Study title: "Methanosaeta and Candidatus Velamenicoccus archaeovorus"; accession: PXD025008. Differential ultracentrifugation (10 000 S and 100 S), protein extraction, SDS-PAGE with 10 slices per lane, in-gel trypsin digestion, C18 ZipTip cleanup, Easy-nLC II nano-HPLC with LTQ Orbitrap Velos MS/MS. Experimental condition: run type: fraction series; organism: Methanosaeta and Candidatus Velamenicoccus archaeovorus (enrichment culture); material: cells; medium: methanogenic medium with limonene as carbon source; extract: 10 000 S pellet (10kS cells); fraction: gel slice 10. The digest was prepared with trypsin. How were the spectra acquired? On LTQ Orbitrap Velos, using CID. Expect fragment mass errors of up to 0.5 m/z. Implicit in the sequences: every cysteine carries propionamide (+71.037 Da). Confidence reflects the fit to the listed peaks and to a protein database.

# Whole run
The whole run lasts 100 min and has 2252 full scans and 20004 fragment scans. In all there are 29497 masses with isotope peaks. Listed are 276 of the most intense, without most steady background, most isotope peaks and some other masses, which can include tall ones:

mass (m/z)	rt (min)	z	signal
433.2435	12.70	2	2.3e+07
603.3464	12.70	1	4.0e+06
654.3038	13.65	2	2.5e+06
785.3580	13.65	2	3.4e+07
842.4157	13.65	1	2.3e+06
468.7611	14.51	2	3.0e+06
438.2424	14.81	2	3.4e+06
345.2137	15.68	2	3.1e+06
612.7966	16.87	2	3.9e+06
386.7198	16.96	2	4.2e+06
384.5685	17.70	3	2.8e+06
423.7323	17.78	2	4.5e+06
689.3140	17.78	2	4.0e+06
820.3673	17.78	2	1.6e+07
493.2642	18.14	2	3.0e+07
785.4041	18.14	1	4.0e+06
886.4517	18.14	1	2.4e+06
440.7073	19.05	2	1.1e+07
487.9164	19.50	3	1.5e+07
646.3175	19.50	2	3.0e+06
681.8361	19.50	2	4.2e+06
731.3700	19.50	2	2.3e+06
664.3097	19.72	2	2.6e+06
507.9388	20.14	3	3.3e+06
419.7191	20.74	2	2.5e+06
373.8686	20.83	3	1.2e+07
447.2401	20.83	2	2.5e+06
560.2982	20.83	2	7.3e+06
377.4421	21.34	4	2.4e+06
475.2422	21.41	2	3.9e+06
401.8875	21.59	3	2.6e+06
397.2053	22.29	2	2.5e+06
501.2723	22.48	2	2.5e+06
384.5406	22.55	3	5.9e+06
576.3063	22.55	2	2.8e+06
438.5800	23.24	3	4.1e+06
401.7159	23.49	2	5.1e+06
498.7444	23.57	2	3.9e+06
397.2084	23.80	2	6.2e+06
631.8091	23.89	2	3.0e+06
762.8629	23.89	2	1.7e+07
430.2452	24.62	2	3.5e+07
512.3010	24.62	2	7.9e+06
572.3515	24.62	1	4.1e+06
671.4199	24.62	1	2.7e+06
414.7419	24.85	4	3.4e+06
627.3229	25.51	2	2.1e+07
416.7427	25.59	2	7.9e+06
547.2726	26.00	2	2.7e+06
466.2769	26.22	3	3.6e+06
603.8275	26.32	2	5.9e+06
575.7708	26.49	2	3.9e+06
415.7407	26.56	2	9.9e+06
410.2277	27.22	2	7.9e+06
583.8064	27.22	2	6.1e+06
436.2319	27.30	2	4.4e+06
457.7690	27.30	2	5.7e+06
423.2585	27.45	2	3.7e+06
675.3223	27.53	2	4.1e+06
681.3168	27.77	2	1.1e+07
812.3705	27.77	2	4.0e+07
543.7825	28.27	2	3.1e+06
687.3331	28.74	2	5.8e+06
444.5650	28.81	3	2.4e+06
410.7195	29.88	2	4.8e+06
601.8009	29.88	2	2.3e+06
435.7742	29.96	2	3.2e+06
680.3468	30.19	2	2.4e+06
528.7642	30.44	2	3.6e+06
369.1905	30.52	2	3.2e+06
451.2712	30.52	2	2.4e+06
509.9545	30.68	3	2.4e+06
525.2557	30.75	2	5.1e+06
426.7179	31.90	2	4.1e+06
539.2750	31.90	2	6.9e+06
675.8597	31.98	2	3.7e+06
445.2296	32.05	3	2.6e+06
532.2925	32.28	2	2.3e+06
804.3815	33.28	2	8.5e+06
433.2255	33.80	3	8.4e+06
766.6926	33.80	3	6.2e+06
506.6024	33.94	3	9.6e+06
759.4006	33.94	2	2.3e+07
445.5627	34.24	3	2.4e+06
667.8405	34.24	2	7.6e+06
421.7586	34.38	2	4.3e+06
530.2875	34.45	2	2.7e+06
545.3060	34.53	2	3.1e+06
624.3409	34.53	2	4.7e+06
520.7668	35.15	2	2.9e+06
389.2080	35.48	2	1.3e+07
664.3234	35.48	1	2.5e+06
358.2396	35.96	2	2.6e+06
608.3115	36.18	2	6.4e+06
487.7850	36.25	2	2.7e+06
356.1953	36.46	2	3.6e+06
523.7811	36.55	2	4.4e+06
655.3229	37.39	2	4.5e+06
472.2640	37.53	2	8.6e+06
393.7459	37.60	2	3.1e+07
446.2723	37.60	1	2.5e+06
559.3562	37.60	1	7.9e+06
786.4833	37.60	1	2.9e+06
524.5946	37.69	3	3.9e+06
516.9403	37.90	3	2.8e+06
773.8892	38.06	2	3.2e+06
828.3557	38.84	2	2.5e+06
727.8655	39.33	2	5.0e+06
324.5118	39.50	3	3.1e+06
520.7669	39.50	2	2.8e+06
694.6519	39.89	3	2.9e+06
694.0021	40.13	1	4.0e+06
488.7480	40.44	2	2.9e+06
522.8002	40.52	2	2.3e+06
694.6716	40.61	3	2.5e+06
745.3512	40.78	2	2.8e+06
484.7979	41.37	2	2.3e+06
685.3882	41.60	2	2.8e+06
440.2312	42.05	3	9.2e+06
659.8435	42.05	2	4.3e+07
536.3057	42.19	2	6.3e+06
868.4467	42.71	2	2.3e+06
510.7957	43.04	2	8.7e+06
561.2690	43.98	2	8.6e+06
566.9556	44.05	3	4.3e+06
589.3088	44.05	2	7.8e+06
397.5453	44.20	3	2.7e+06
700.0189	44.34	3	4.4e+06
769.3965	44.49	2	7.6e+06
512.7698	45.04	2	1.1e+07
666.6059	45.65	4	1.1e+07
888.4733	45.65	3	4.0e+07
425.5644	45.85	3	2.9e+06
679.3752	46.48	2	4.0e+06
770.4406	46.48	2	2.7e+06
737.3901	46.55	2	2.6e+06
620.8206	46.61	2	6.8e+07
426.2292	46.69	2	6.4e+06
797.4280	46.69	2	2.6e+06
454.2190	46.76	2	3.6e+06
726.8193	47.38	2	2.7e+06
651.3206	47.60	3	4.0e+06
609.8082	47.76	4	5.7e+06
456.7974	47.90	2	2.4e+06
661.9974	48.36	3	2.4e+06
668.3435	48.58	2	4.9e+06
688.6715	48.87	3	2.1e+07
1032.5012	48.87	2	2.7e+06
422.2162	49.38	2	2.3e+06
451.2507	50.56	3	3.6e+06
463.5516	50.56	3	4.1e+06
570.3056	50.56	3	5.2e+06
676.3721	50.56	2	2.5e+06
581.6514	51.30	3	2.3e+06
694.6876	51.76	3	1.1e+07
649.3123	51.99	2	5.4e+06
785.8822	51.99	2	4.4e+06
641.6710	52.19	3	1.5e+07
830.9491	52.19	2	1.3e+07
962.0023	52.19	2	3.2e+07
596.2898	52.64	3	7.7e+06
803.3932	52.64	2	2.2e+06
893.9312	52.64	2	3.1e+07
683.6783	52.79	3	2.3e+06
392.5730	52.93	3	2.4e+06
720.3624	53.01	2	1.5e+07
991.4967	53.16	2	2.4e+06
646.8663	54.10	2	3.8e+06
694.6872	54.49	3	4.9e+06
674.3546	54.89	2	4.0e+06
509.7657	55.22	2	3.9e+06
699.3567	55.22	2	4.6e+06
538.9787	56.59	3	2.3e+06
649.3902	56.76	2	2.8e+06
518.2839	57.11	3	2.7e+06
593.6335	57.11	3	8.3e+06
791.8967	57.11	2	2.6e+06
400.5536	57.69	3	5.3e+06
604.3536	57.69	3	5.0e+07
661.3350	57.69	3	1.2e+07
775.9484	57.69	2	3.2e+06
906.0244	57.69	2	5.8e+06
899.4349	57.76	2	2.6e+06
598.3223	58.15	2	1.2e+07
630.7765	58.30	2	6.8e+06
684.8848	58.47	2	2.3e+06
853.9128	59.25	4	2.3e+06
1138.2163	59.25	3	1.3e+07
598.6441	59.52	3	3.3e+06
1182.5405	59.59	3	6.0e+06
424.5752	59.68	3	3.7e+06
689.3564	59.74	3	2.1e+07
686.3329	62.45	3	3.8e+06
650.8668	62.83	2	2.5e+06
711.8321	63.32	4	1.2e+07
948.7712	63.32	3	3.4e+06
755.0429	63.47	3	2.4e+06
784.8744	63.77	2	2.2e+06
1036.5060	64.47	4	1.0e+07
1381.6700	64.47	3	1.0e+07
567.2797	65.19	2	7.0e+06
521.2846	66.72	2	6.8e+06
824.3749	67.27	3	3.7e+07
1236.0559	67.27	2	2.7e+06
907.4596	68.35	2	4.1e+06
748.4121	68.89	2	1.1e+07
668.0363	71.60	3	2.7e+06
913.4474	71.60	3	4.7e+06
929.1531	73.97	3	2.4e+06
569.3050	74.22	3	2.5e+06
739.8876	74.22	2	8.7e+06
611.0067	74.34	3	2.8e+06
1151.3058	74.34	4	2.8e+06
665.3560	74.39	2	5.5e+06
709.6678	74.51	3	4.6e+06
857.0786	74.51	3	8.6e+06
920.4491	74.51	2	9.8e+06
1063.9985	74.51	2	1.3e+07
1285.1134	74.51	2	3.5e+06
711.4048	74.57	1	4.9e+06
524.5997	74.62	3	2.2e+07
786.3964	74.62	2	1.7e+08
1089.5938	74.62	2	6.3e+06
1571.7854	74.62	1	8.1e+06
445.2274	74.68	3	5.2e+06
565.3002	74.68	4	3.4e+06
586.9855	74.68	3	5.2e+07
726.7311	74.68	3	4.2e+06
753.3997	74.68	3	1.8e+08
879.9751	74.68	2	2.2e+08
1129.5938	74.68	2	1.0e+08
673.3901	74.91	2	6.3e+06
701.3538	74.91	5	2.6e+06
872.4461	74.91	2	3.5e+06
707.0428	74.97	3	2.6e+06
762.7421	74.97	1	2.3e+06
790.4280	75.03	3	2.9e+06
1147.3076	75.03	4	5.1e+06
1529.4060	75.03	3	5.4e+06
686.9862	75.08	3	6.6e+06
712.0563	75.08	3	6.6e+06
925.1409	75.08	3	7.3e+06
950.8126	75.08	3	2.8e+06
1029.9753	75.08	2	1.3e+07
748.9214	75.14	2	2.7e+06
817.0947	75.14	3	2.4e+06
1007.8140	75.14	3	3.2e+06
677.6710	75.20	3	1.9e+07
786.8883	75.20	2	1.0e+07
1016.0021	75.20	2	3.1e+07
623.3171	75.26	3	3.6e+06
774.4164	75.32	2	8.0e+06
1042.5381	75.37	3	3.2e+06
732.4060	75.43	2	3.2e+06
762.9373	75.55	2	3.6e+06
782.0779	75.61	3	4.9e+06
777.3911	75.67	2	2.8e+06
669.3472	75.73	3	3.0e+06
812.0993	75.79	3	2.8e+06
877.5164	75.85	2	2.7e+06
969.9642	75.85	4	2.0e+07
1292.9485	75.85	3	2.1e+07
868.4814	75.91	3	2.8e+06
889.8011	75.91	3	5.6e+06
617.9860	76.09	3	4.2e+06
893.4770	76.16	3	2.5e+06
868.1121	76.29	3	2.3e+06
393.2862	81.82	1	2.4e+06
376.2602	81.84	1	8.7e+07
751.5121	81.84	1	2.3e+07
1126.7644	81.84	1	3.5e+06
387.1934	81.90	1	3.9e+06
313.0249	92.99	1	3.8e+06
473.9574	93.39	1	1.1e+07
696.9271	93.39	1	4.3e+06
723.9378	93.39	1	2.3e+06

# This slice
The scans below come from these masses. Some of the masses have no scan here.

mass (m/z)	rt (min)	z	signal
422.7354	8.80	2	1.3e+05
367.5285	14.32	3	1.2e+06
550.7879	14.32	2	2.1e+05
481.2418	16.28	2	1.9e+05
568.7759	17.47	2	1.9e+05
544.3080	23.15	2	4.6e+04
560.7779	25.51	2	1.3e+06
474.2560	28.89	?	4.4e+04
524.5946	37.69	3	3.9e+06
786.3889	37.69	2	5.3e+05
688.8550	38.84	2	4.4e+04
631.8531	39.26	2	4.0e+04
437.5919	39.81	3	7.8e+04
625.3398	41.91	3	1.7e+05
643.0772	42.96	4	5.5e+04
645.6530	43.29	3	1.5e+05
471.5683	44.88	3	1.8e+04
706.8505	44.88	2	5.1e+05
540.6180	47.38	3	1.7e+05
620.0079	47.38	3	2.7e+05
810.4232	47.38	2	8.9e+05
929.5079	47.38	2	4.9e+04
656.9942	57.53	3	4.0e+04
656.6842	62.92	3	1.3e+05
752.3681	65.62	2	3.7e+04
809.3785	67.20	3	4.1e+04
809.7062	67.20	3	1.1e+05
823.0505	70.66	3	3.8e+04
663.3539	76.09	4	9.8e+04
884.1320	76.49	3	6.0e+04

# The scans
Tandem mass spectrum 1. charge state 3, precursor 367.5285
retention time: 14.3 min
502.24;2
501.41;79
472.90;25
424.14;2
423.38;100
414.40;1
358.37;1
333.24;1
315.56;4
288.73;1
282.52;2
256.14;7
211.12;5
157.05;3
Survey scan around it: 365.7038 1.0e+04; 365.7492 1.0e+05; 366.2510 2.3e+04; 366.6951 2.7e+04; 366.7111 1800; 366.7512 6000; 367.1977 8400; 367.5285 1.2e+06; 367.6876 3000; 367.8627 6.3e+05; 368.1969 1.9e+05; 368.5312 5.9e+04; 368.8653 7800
Sequences that fit:
1. VGVPGDKDASR (0.99)
Fragment assignments: 256.14 (b3), 282.52 (y8^3+), 315.56 (y9^3+), 423.38 (y8^2+), 472.90 (y9^2+), 501.41 (y10^2+)

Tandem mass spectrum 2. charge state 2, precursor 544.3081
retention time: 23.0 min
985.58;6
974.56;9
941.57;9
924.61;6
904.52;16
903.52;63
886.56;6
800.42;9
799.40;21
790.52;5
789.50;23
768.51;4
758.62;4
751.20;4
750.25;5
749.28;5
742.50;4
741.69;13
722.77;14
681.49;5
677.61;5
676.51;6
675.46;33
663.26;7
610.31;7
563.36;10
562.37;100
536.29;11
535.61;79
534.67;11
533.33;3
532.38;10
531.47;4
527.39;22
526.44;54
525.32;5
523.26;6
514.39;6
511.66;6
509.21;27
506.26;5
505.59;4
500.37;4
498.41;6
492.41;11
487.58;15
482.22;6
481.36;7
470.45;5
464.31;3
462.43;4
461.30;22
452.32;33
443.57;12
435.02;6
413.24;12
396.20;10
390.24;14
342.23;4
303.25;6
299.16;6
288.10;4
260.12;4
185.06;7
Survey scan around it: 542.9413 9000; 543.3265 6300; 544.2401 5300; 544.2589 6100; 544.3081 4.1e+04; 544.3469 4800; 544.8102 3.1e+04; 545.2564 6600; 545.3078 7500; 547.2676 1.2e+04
Sequences that fit:
1. LANNLTASGVK (0.99)
Fragment assignments: 185.06 (b2), 299.16 (b3), 303.25 (y3), 390.24 (y4), 396.20 (b4-NH3), 413.24 (b4), 452.32 (y9^2+), 461.30 (y5), 462.43 (y5 isotope), 509.21 (b5-NH3), 526.44 (b5), 527.39 (b5 isotope), 535.61 (p-H2O^2+), 536.29 (p-NH3^2+), 562.37 (y6), 563.36 (y6 isotope), 610.31 (b6-NH3), 675.46 (y7), 676.51 (y7 isotope), 681.49 (b7-NH3), 768.51 (b8-NH3), 789.50 (y8), 790.52 (y8 isotope), 886.56 (y9-NH3), 903.52 (y9), 904.52 (y9 isotope), 924.61 (b10-NH3), 941.57 (b10), 974.56 (y10)

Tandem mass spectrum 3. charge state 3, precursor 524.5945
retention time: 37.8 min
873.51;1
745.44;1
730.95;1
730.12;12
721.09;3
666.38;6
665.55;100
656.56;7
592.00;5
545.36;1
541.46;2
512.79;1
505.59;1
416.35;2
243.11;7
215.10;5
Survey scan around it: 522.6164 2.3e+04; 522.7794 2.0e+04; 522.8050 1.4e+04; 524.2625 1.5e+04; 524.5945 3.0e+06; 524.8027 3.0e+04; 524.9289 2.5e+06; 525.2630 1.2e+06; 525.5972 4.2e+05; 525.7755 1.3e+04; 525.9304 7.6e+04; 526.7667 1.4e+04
Sequences that fit:
1. LEFTAHGASIEGPDK (0.99)
Fragment assignments: 215.10 (a2), 243.11 (b2), 545.36 (y5), 592.00 (y12^2+), 665.55 (y13^2+), 721.09 (y14-H2O^2+), 730.12 (y14^2+), 745.44 (y7), 873.51 (y9)

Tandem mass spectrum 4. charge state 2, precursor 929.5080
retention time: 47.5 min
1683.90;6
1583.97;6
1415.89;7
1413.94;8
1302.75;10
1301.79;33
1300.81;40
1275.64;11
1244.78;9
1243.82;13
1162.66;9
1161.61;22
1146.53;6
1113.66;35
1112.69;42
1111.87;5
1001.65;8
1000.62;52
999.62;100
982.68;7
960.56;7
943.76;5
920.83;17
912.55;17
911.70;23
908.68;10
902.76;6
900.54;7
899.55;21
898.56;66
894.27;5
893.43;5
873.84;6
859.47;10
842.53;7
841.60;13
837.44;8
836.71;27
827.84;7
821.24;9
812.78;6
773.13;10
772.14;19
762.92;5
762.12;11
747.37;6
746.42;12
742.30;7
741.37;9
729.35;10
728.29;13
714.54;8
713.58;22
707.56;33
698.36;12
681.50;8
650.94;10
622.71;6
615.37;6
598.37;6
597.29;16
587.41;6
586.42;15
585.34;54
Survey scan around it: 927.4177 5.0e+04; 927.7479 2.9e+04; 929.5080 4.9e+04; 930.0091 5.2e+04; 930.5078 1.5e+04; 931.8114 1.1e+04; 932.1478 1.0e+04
Sequences that fit:
1. SVEELGMITGQKPVITR (0.99)
Fragment assignments: 585.34 (y5), 586.42 (y5 isotope), 597.29 (b6-H2O), 615.37 (b6), 622.71 (y11^2+), 650.94 (y12^2+), 707.56 (y13^2+), 713.58 (y6), 714.54 (y6 isotope), 728.29 (b7-H2O), 746.42 (b7), 747.37 (b7 isotope), 772.14 (y14^2+), 836.71 (y15^2+), 841.60 (y7), 842.53 (y7 isotope), 859.47 (b8), 898.56 (y8), 899.55 (y8 isotope), 920.83 (p-H2O^2+), 960.56 (b9), 982.68 (y9-NH3), 999.62 (y9), 1000.62 (y9 isotope), 1112.69 (y10), 1113.66 (y10 isotope), 1243.82 (y11), 1244.78 (y11 isotope), 1300.81 (y12), 1301.79 (y12 isotope), 1413.94 (y13), 1683.90 (b16)

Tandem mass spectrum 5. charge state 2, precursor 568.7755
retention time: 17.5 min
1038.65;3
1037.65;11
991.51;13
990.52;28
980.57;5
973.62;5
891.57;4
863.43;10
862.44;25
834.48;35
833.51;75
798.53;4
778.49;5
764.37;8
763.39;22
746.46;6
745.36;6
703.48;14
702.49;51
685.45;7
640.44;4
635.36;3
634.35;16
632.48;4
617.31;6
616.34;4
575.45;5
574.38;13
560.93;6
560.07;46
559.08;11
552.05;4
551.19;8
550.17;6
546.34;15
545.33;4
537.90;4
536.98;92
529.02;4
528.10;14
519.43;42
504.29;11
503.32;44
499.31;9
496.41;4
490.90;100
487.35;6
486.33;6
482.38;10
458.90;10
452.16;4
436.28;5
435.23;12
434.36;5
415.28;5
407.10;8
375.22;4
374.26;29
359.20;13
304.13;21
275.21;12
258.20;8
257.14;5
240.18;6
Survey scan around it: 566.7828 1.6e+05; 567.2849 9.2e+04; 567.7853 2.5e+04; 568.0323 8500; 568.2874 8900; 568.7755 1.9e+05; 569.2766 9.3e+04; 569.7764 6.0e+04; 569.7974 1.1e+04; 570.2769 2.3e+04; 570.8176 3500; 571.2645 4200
Sequences that fit:
1. VGM[Oxidation]MQAEVQK (0.99)
Fragment assignments: 257.14 (y2-H2O), 258.20 (y2-NH3), 275.21 (y2), 304.13 (b3), 374.26 (y3), 375.22 (y3 isotope), 435.23 (b4), 486.33 (y4-NH3), 490.90 (y8^2+), 503.32 (y4), 504.29 (y4 isotope), 519.43 (y9^2+), 545.33 (b5-H2O), 546.34 (b5-NH3), 560.07 (p-H2O^2+), 574.38 (y5), 575.45 (y5 isotope), 616.34 (b6-H2O), 617.31 (b6-NH3), 634.35 (b6), 635.36 (b6 isotope), 685.45 (y6-NH3), 702.49 (y6), 703.48 (y6 isotope), 745.36 (b7-H2O), 763.39 (b7), 764.37 (b7 isotope), 833.51 (y7), 834.48 (y7 isotope), 862.44 (b8), 863.43 (b8 isotope), 980.57 (y8), 990.52 (b9), 991.51 (b9 isotope), 1037.65 (y9), 1038.65 (y9 isotope)

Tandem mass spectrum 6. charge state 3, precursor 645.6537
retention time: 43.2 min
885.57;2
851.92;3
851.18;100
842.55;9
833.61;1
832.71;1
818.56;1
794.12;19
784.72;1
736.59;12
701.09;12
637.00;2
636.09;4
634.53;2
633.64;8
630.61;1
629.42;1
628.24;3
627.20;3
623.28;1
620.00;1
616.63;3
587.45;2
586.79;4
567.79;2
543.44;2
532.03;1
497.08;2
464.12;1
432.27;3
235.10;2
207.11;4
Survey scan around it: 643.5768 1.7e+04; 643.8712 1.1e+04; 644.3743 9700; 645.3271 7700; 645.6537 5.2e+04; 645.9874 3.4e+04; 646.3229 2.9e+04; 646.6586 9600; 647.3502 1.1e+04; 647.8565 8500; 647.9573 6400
Sequences that fit: not identified

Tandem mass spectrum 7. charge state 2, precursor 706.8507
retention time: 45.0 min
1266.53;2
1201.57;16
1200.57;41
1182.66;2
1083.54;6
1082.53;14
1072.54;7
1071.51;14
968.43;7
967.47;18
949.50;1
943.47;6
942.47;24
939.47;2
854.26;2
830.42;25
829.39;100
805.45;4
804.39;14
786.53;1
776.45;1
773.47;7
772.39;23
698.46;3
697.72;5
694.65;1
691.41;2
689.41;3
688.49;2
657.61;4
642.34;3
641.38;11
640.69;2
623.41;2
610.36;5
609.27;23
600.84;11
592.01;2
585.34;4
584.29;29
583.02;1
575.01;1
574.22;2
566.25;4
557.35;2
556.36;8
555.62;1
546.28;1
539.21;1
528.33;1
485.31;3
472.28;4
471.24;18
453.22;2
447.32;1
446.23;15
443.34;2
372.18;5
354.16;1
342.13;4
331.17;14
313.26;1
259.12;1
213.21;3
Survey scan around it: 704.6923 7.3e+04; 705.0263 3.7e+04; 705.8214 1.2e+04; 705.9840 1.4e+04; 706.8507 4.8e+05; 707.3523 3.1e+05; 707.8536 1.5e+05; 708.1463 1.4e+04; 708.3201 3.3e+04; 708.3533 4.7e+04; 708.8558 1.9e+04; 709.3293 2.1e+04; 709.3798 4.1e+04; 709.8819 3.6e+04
Sequences that fit:
1. VIEEIGYYDPSK (0.99)
Fragment assignments: 213.21 (b2), 331.17 (y3), 342.13 (b3), 446.23 (y4), 447.32 (y4 isotope), 471.24 (b4), 472.28 (b4 isotope), 556.36 (a5), 566.25 (b5-H2O), 584.29 (b5), 585.34 (b5 isotope), 600.84 (y10^2+), 609.27 (y5), 610.36 (y5 isotope), 623.41 (b6-H2O), 641.38 (b6), 642.34 (b6 isotope), 657.61 (y11^2+), 772.39 (y6), 773.47 (y6 isotope), 804.39 (b7), 805.45 (b7 isotope), 829.39 (y7), 830.42 (y7 isotope), 942.47 (y8), 943.47 (y8 isotope), 949.50 (b8-H2O), 967.47 (b8), 968.43 (b8 isotope), 1071.51 (y9), 1072.54 (y9 isotope), 1082.53 (b9), 1083.54 (b9 isotope), 1182.66 (y10-H2O), 1200.57 (y10), 1201.57 (y10 isotope)

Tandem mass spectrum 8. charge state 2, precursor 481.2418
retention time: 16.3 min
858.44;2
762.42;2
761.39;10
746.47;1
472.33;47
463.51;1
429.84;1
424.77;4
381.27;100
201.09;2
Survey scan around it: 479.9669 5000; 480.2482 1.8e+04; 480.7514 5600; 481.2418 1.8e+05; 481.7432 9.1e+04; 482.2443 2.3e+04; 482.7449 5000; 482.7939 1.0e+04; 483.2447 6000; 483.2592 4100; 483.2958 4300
Sequences that fit:
1. LSPM[Oxidation]ENVR (0.90)
Fragment assignments: 201.09 (b2), 381.27 (y6^2+), 424.77 (y7^2+), 472.33 (p-H2O^2+), 761.39 (y6), 762.42 (y6 isotope)

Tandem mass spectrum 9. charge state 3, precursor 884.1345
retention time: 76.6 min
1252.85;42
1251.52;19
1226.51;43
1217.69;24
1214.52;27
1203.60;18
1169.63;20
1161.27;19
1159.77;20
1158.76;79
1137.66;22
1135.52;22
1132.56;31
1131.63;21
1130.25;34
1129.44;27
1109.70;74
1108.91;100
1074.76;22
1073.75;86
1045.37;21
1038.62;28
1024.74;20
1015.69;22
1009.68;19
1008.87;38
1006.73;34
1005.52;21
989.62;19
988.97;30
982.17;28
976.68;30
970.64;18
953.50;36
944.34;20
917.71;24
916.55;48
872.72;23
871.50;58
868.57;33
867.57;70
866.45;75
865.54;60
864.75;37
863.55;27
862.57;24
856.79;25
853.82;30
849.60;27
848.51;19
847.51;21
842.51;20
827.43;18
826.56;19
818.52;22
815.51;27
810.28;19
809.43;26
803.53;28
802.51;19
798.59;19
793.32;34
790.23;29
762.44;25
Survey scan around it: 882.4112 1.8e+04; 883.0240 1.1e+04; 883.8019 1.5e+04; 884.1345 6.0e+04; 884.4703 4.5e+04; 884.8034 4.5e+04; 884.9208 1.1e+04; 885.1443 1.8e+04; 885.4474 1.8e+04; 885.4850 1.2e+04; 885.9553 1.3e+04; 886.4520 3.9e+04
Sequences that fit:
1. AKIEDM[Oxidation]IKEIESMTVLELSDLVK (0.50)
2. AKIEDMIKEIESM[Oxidation]TVLELSDLVK (0.50)
Positional isomers that this scan does not fully resolve.
Fragment assignments for the first candidate: 803.53 (y7), 818.52 (b14^2+), 916.55 (y8), 988.97 (b17^2+), 1015.69 (y9), 1169.63 (y20^2+ or b10-H2O), 1226.51 (y21^2+), 1252.85 (b22^2+)

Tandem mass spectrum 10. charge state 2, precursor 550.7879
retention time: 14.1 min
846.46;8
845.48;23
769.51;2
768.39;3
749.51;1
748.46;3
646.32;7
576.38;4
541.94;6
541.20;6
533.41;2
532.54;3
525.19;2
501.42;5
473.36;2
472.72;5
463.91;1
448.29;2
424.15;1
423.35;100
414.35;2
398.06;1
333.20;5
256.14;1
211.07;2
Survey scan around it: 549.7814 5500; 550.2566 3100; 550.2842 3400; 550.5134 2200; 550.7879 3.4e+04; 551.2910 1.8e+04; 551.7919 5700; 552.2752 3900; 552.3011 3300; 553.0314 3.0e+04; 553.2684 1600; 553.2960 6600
The same neutral mass as scan 1, at another charge and at about the same time. Recurring here: that scan's y8^2+, y9^2+ and y10^2+.
Sequences that fit:
1. VGVPGDKDASR (0.99)
Fragment assignments: 333.20 (y3), 423.35 (y8^2+), 448.29 (y4), 472.72 (y9^2+), 501.42 (y10^2+), 541.94 (p-H2O^2+), 576.38 (y5), 748.46 (y7), 749.51 (y7 isotope), 768.39 (b8), 769.51 (b8 isotope), 845.48 (y8), 846.46 (y8 isotope)

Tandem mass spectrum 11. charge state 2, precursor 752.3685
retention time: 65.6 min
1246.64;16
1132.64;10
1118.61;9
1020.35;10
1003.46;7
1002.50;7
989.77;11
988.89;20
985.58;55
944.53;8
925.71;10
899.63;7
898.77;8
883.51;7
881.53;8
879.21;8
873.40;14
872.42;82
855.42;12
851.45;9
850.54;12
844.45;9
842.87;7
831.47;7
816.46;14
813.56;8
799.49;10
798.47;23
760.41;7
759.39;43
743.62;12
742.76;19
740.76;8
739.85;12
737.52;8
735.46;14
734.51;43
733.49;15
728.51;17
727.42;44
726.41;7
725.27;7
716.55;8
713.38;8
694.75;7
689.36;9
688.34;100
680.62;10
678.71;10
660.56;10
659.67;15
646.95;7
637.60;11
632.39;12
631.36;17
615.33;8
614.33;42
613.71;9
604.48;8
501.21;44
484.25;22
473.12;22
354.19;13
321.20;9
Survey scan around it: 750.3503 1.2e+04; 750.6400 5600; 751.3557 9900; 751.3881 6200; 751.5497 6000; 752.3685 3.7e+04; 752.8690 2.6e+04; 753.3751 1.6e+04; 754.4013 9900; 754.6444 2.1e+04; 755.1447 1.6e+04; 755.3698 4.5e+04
Sequences that fit:
1. EQNFLLAGFYCK (0.99)
Fragment assignments: 321.20 (y2), 354.19 (b3-H2O), 484.25 (y3), 501.21 (b4-H2O), 614.33 (b5-H2O), 631.36 (y4), 688.34 (y5), 689.36 (y5 isotope), 727.42 (b6-H2O), 728.51 (b6-H2O isotope), 759.39 (y6), 760.41 (y6 isotope), 798.47 (b7-H2O), 799.49 (b7-H2O isotope), 816.46 (b7), 855.42 (b8-H2O or y7-NH3), 872.42 (y7), 985.58 (y8), 1002.50 (b9-H2O), 1132.64 (y9), 1246.64 (y10)

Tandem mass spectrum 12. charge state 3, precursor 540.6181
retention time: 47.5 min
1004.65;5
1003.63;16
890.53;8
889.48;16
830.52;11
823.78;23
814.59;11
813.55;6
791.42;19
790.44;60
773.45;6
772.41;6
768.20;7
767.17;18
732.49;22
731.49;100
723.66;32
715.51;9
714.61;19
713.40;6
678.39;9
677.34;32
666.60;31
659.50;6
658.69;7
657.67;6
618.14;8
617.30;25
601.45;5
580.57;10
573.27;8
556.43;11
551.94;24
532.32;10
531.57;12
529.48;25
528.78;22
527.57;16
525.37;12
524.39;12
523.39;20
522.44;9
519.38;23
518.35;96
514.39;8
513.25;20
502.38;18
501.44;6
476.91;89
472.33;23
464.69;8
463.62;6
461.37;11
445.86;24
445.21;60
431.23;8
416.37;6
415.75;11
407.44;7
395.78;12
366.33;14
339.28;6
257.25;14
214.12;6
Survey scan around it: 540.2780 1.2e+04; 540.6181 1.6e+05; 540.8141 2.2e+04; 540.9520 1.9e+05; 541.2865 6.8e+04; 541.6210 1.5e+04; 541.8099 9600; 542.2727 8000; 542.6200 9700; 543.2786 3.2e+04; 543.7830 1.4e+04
Sequences that fit:
1. SSNPYQIVNVGSLNK (0.99)
Fragment assignments: 366.33 (y7^2+), 395.78 (b7^2+), 415.75 (y8^2+), 445.21 (b8^2+), 461.37 (y4), 472.33 (y9^2+), 502.38 (b9^2+), 518.35 (y5), 519.38 (y5 isotope), 551.94 (b10^2+), 580.57 (b11^2+), 617.30 (y6), 666.60 (y12^2+), 677.34 (b6), 678.39 (b6 isotope), 713.40 (y7-H2O), 723.66 (y13^2+), 731.49 (y7), 732.49 (y7 isotope), 767.17 (y14^2+), 772.41 (b7-H2O), 773.45 (b7-NH3), 790.44 (b7), 791.42 (b7 isotope), 813.55 (y8-NH3), 830.52 (y8), 889.48 (b8), 890.53 (b8 isotope), 1003.63 (b9), 1004.65 (b9 isotope)

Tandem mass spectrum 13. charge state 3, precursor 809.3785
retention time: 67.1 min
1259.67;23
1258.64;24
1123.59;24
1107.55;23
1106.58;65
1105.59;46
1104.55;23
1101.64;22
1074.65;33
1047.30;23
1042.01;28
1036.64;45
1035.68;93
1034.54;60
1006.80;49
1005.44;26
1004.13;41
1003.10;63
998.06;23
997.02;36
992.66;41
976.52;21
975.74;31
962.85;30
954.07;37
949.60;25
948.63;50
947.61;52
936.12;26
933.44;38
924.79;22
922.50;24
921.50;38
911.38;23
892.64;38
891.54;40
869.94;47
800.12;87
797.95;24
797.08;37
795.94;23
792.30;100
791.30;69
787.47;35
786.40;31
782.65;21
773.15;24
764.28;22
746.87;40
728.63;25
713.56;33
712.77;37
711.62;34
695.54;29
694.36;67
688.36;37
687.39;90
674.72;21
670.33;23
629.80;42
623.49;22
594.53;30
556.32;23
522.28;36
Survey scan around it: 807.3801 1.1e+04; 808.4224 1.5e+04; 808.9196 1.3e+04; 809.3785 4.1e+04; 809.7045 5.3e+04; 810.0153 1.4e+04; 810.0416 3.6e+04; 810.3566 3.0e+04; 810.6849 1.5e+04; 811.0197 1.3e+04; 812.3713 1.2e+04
Sequences that fit:
1. SGCEGDEIIVLAYAM[Oxidation]VPENEAK at M+1 (0.90)
Fragment assignments: 594.53 (b11^2+), 629.80 (b12^2+), 670.33 (y6-NH3), 687.39 (y6), 688.36 (y6 isotope), 711.62 (b13^2+), 746.87 (b14^2+), 782.65 (y14^2+), 786.40 (y7), 869.94 (b16^2+), 933.44 (y8), 1074.65 (b10), 1104.55 (b20^2+), 1258.64 (b12), 1259.67 (b12 isotope)

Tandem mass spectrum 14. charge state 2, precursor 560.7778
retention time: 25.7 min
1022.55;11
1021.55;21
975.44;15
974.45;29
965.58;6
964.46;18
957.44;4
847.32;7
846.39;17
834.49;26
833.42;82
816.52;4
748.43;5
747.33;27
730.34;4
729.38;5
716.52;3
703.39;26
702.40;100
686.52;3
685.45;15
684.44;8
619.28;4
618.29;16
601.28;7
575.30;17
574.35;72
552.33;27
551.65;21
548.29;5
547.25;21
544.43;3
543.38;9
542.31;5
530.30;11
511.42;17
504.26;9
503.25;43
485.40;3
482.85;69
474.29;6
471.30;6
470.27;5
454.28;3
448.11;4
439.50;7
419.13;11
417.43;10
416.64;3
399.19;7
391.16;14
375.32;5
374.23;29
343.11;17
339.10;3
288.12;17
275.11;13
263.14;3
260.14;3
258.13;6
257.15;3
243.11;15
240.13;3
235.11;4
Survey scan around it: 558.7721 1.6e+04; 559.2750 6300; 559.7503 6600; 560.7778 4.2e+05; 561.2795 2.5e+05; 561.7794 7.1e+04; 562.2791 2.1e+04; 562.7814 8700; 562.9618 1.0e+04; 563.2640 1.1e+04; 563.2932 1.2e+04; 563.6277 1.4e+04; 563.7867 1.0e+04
Compared with scan 5, the neutral mass is about 16.00 Da lighter. Shared peaks include that scan's y2, y3, y4, y5, y6 and y7. Shifted by that mass: that scan's b3 to 288.12, b4 to 419.13, b6 to 618.29, b7 to 747.33, b8 to 846.39.
Sequences that fit:
1. VGMMQAEVQK (0.99)
Fragment assignments: 257.15 (y2-H2O), 258.13 (y2-NH3), 260.14 (a3), 275.11 (y2), 288.12 (b3), 374.23 (y3), 375.32 (y3 isotope), 391.16 (a4), 417.43 (y7^2+), 419.13 (b4), 482.85 (y8^2+), 503.25 (y4), 504.26 (y4 isotope), 511.42 (y9^2+), 530.30 (b5-NH3), 547.25 (b5), 548.29 (b5 isotope), 551.65 (p-H2O^2+), 574.35 (y5), 575.30 (y5 isotope), 601.28 (b6-NH3), 618.29 (b6), 619.28 (b6 isotope), 702.40 (y6), 703.39 (y6 isotope), 729.38 (b7-H2O), 747.33 (b7), 748.43 (b7 isotope), 833.42 (y7), 834.49 (y7 isotope), 846.39 (b8), 847.32 (b8 isotope), 957.44 (b9-NH3), 964.46 (y8), 965.58 (y8 isotope), 974.45 (b9), 975.44 (b9 isotope), 1021.55 (y9), 1022.55 (y9 isotope)

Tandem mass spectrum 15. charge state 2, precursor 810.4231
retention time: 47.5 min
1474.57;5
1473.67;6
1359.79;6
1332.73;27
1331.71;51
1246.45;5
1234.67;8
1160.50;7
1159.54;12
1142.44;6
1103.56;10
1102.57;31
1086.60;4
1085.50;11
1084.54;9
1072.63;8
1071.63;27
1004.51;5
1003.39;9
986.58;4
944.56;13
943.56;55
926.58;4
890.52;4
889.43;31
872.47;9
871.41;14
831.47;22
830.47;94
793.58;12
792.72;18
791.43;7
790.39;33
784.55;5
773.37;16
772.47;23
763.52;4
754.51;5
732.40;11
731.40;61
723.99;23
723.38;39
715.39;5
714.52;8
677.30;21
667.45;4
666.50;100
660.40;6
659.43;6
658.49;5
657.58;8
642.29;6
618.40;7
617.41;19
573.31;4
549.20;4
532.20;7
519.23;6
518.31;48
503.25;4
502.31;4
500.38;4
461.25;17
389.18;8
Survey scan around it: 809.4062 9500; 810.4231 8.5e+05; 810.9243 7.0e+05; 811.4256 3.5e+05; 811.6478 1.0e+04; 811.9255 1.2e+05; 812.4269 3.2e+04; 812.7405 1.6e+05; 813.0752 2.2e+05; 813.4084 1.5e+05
Same neutral mass as scan 12, at another charge and at about the same time. The peaks in common include scan 12's b9, y4, y5, y6, y7, y8, y12^2+ and y13^2+.
Sequences that fit:
1. SSNPYQIVNVGSLNK (0.99)
Fragment assignments: 461.25 (y4), 500.38 (y5-H2O), 518.31 (y5), 519.23 (y5 isotope), 532.20 (b5-NH3), 549.20 (b5), 617.41 (y6), 618.40 (y6 isotope), 659.43 (b6-H2O), 660.40 (b6-NH3), 666.50 (y12^2+), 677.30 (b6), 723.38 (y13^2+), 731.40 (y7), 732.40 (y7 isotope), 772.47 (b7-H2O), 790.39 (b7), 791.43 (b7 isotope), 830.47 (y8), 831.47 (y8 isotope), 871.41 (b8-H2O), 889.43 (b8), 890.52 (b8 isotope), 926.58 (y9-NH3), 943.56 (y9), 944.56 (y9 isotope), 986.58 (b9-NH3), 1003.39 (b9), 1004.51 (b9 isotope), 1071.63 (y10), 1072.63 (y10 isotope), 1084.54 (b10-H2O), 1085.50 (b10-NH3), 1086.60 (b10-NH3 isotope), 1102.57 (b10), 1103.56 (b10 isotope), 1159.54 (b11), 1160.50 (b11 isotope), 1234.67 (y11), 1331.71 (y12), 1332.73 (y12 isotope), 1359.79 (b13), 1473.67 (b14), 1474.57 (b14 isotope)

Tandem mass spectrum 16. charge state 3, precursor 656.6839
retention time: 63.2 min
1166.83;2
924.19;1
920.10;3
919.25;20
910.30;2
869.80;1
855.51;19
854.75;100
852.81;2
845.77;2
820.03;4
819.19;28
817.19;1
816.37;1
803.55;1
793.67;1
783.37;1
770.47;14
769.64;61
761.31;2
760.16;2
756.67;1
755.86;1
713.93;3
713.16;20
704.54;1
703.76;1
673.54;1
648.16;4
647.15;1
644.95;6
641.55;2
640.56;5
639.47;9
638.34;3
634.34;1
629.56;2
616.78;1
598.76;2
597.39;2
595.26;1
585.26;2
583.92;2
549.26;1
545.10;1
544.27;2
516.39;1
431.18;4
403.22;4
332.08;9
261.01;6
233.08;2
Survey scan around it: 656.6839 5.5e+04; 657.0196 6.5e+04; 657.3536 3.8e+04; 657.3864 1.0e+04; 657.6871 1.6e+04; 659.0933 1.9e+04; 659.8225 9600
Sequences that fit:
1. MEAVIEEPYILIYEKK (0.99)
Fragment assignments: 233.08 (a2), 261.01 (b2), 332.08 (b3), 403.22 (a4), 431.18 (b4), 544.27 (b5), 639.47 (y10-H2O^2+), 644.95 (b11^2+), 713.16 (y11^2+), 769.64 (y12^2+), 819.19 (y13^2+), 854.75 (y14^2+), 919.25 (y15^2+), 1166.83 (y9)

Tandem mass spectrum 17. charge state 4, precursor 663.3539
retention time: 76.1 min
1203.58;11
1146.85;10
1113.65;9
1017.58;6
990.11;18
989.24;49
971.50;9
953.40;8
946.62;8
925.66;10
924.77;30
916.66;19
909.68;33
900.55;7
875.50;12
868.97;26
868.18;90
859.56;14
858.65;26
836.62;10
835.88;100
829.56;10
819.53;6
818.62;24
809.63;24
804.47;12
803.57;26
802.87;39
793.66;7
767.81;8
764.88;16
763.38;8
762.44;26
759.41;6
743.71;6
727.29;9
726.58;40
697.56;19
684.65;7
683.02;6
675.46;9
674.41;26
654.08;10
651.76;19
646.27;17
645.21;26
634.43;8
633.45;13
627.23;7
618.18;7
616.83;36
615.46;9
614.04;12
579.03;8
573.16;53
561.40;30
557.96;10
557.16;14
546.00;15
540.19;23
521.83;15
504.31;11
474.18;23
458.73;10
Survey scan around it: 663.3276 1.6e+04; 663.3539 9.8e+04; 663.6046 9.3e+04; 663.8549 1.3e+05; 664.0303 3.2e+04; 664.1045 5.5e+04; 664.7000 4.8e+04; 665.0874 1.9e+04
Sequences that fit:
1. AKIEDMIKEIESM[Oxidation]TVLELSDLVK (0.70)
2. AKIEDM[Oxidation]IKEIESMTVLELSDLVK (0.30)
Positional isomers that this scan does not fully resolve.
Fragment assignments for the first candidate: 474.18 (y4), 557.16 (b5), 561.40 (y5), 616.83 (b16^3+), 674.41 (y6), 675.46 (y6 isotope), 726.58 (b19^3+), 767.81 (b13^2+), 802.87 (b21^3+), 803.57 (y7), 804.47 (y7 isotope), 809.63 (b14-H2O^2+), 818.62 (b14^2+), 835.88 (b22^3+), 868.18 (b15^2+), 916.66 (y8), 924.77 (b16^2+), 989.24 (b17^2+), 1146.85 (b20^2+), 1203.58 (b21^2+)

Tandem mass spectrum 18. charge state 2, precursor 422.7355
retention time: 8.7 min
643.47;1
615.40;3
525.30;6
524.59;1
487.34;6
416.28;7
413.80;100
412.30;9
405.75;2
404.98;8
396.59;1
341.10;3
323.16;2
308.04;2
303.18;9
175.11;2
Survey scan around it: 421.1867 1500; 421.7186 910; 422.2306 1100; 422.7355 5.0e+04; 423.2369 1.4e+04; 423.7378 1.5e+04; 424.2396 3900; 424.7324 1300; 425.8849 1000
Sequences that fit:
1. QTQALQR (0.99)
Fragment assignments: 175.11 (y1), 303.18 (y2), 341.10 (b3-NH3), 412.30 (b4-NH3), 413.80 (p-H2O^2+), 416.28 (y3), 487.34 (y4), 525.30 (b5-NH3), 615.40 (y5)

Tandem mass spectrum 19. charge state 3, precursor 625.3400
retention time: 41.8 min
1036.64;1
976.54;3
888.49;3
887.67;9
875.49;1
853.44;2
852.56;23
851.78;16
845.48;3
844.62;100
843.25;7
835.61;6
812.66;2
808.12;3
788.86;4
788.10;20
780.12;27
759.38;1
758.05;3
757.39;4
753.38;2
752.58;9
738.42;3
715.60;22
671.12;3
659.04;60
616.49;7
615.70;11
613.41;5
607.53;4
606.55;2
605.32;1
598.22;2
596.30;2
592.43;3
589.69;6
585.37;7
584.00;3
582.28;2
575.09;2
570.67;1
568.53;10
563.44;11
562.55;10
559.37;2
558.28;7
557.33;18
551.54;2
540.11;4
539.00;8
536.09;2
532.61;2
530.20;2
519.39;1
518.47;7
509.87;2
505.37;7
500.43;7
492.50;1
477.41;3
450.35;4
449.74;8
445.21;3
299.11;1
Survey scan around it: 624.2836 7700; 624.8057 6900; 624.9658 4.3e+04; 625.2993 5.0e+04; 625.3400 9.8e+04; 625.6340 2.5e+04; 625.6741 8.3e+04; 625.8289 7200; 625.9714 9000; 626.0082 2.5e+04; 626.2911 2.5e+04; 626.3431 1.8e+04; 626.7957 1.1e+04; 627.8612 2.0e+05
Relative to scan 4, the neutral mass is about 16.00 Da heavier. The peaks in common include that scan's y5. Moved by the same mass, divided by the ion's charge: that scan's b9 to 976.54, y12^2+ to 659.04, y13^2+ to 715.60, y14^2+ to 780.12, y15^2+ to 844.62.
Sequences that fit:
1. SVEELGM[Oxidation]ITGQKPVITR (0.99)
Fragment assignments: 445.21 (b4), 449.74 (y8^2+), 500.43 (y9^2+), 557.33 (y10^2+ or y15-H2O^3+), 563.44 (y15^3+), 585.37 (y5), 659.04 (y12^2+), 715.60 (y13^2+), 780.12 (y14^2+), 844.62 (y15^2+), 976.54 (b9)

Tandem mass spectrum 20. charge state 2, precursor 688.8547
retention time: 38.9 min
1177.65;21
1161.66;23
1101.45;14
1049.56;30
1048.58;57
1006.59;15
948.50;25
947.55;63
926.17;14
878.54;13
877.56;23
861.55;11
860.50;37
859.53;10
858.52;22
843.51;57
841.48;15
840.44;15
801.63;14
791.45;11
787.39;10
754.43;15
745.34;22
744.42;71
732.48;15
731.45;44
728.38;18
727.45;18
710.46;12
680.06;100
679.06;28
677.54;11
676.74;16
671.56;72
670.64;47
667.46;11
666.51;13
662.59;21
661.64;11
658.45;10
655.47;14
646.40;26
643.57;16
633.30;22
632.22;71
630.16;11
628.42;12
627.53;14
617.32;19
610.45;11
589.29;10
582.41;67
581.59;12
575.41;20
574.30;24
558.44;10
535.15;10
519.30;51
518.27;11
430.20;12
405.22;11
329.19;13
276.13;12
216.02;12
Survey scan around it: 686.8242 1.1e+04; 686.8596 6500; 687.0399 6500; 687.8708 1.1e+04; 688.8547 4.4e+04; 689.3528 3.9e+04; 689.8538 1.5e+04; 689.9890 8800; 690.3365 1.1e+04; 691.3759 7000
Sequences that fit:
1. TNLTSEVINETR (0.99)
Fragment assignments: 216.02 (b2), 276.13 (y2), 329.19 (b3), 405.22 (y3), 430.20 (b4), 519.30 (y4), 581.59 (y10^2+), 632.22 (y5), 633.30 (y5 isotope), 646.40 (b6), 680.06 (p-H2O^2+), 727.45 (b7-H2O), 731.45 (y6), 732.48 (y6 isotope), 840.44 (b8-H2O), 841.48 (b8-NH3), 843.51 (y7-NH3), 858.52 (b8), 859.53 (b8 isotope), 860.50 (y7), 861.55 (y7 isotope), 947.55 (y8), 948.50 (y8 isotope), 1048.58 (y9), 1049.56 (y9 isotope), 1101.45 (b10), 1161.66 (y10)

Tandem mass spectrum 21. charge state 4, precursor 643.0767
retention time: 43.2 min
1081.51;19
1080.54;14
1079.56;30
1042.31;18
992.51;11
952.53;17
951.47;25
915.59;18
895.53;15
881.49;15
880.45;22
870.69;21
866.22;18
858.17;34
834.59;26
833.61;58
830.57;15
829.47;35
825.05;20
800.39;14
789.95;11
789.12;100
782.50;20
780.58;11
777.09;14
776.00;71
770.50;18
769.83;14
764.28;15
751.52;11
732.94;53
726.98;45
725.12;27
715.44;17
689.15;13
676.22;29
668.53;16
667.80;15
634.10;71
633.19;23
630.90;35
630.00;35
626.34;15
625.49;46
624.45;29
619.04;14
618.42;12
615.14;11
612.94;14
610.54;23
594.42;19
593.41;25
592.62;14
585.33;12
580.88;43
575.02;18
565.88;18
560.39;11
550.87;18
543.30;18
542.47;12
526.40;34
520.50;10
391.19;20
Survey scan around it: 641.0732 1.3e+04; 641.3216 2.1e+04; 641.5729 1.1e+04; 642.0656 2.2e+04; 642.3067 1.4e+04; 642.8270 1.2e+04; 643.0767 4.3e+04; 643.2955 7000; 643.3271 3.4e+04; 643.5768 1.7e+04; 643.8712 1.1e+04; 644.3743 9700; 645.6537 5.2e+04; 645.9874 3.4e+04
Sequences that fit: not identified

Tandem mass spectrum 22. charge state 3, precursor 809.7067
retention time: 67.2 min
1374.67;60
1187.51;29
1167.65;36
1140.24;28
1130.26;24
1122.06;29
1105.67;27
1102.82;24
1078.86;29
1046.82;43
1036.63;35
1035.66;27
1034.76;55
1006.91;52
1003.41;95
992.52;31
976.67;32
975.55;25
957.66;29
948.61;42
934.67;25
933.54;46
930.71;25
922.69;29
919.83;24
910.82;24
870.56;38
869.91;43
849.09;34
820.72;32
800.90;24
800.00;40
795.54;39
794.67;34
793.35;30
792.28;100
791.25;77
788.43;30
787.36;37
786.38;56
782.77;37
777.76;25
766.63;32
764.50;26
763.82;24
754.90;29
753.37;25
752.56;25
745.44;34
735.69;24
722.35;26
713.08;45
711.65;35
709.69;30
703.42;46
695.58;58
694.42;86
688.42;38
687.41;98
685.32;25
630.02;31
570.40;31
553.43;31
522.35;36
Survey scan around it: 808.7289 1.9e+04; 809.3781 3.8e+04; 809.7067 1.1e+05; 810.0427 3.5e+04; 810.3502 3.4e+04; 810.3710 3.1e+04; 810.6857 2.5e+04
Sequences that fit:
1. SGCEGDEIIVLAYAM[Oxidation]VPEN[Deamidated]EAK at M+1 (0.50)
2. SGCEGDEIIVLAYAM[Oxidation]VPENEAK at M+2 (0.25)
A deamidated peptide is hard to tell from a heavier isotope of the unmodified one.
Fragment assignments for the first candidate: 630.02 (b12^2+), 711.65 (b13^2+), 782.77 (y14^2+), 820.72 (b15^2+), 869.91 (b16^2+), 975.55 (b9), 1187.51 (b11)

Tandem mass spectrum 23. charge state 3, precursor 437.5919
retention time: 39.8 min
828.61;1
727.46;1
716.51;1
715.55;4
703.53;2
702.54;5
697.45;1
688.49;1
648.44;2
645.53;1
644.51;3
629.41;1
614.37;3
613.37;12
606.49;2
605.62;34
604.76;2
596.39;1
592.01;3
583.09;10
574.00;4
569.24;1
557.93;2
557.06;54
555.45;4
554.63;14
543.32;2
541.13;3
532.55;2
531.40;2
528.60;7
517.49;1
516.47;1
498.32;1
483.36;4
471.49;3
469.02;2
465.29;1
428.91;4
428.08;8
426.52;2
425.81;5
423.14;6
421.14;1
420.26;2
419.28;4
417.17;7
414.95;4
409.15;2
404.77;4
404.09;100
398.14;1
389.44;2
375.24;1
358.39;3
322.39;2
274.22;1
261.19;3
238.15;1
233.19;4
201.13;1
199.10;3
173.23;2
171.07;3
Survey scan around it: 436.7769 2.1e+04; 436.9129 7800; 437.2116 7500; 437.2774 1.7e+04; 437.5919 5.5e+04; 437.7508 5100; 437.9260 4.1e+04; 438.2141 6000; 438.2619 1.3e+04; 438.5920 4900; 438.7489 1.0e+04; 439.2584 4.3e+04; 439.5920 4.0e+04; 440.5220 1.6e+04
Sequences that fit:
1. TPGNILAIRPMK (0.99)
Fragment assignments: 171.07 (a2), 199.10 (b2), 358.39 (y6^2+), 404.09 (y11^3+), 414.95 (y7^2+), 469.02 (b9^2+), 471.49 (y8^2+), 483.36 (b5), 528.60 (y9^2+), 531.40 (y4), 557.06 (y10^2+), 583.09 (b11^2+), 605.62 (y11^2+), 644.51 (y5), 645.53 (y5 isotope), 715.55 (y6), 716.51 (y6 isotope)

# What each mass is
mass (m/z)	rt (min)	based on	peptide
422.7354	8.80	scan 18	QTQALQR
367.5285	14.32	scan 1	VGVPGDKDASR
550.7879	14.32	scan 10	VGVPGDKDASR
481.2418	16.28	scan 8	LSPM[Oxidation]ENVR
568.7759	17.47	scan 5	VGM[Oxidation]MQAEVQK
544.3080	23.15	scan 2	LANNLTASGVK
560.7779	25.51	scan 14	VGMMQAEVQK
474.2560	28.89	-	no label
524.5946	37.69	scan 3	LEFTAHGASIEGPDK
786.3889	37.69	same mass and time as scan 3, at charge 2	LEFTAHGASIEGPDK
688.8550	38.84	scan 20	TNLTSEVINETR
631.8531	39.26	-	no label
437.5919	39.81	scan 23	TPGNILAIRPMK
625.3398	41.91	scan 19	SVEELGM[Oxidation]ITGQKPVITR
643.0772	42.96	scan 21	no label
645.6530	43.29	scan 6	no label
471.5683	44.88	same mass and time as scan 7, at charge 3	VIEEIGYYDPSK
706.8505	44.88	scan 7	VIEEIGYYDPSK
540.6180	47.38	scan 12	SSNPYQIVNVGSLNK
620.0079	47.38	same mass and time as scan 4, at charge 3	SVEELGMITGQKPVITR
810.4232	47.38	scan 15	SSNPYQIVNVGSLNK
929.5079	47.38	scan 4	SVEELGMITGQKPVITR
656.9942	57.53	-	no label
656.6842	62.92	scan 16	MEAVIEEPYILIYEKK
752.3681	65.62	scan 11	EQNFLLAGFYCK
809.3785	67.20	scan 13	SGCEGDEIIVLAYAM[Oxidation]VPENEAK at M+1
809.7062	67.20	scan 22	SGCEGDEIIVLAYAM[Oxidation]VPEN[Deamidated]EAK at M+1 (only a guess)
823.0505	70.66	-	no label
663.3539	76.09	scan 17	AKIEDMIKEIESM[Oxidation]TVLELSDLVK (site uncertain)
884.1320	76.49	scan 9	AKIEDM[Oxidation]IKEIESMTVLELSDLVK (site uncertain)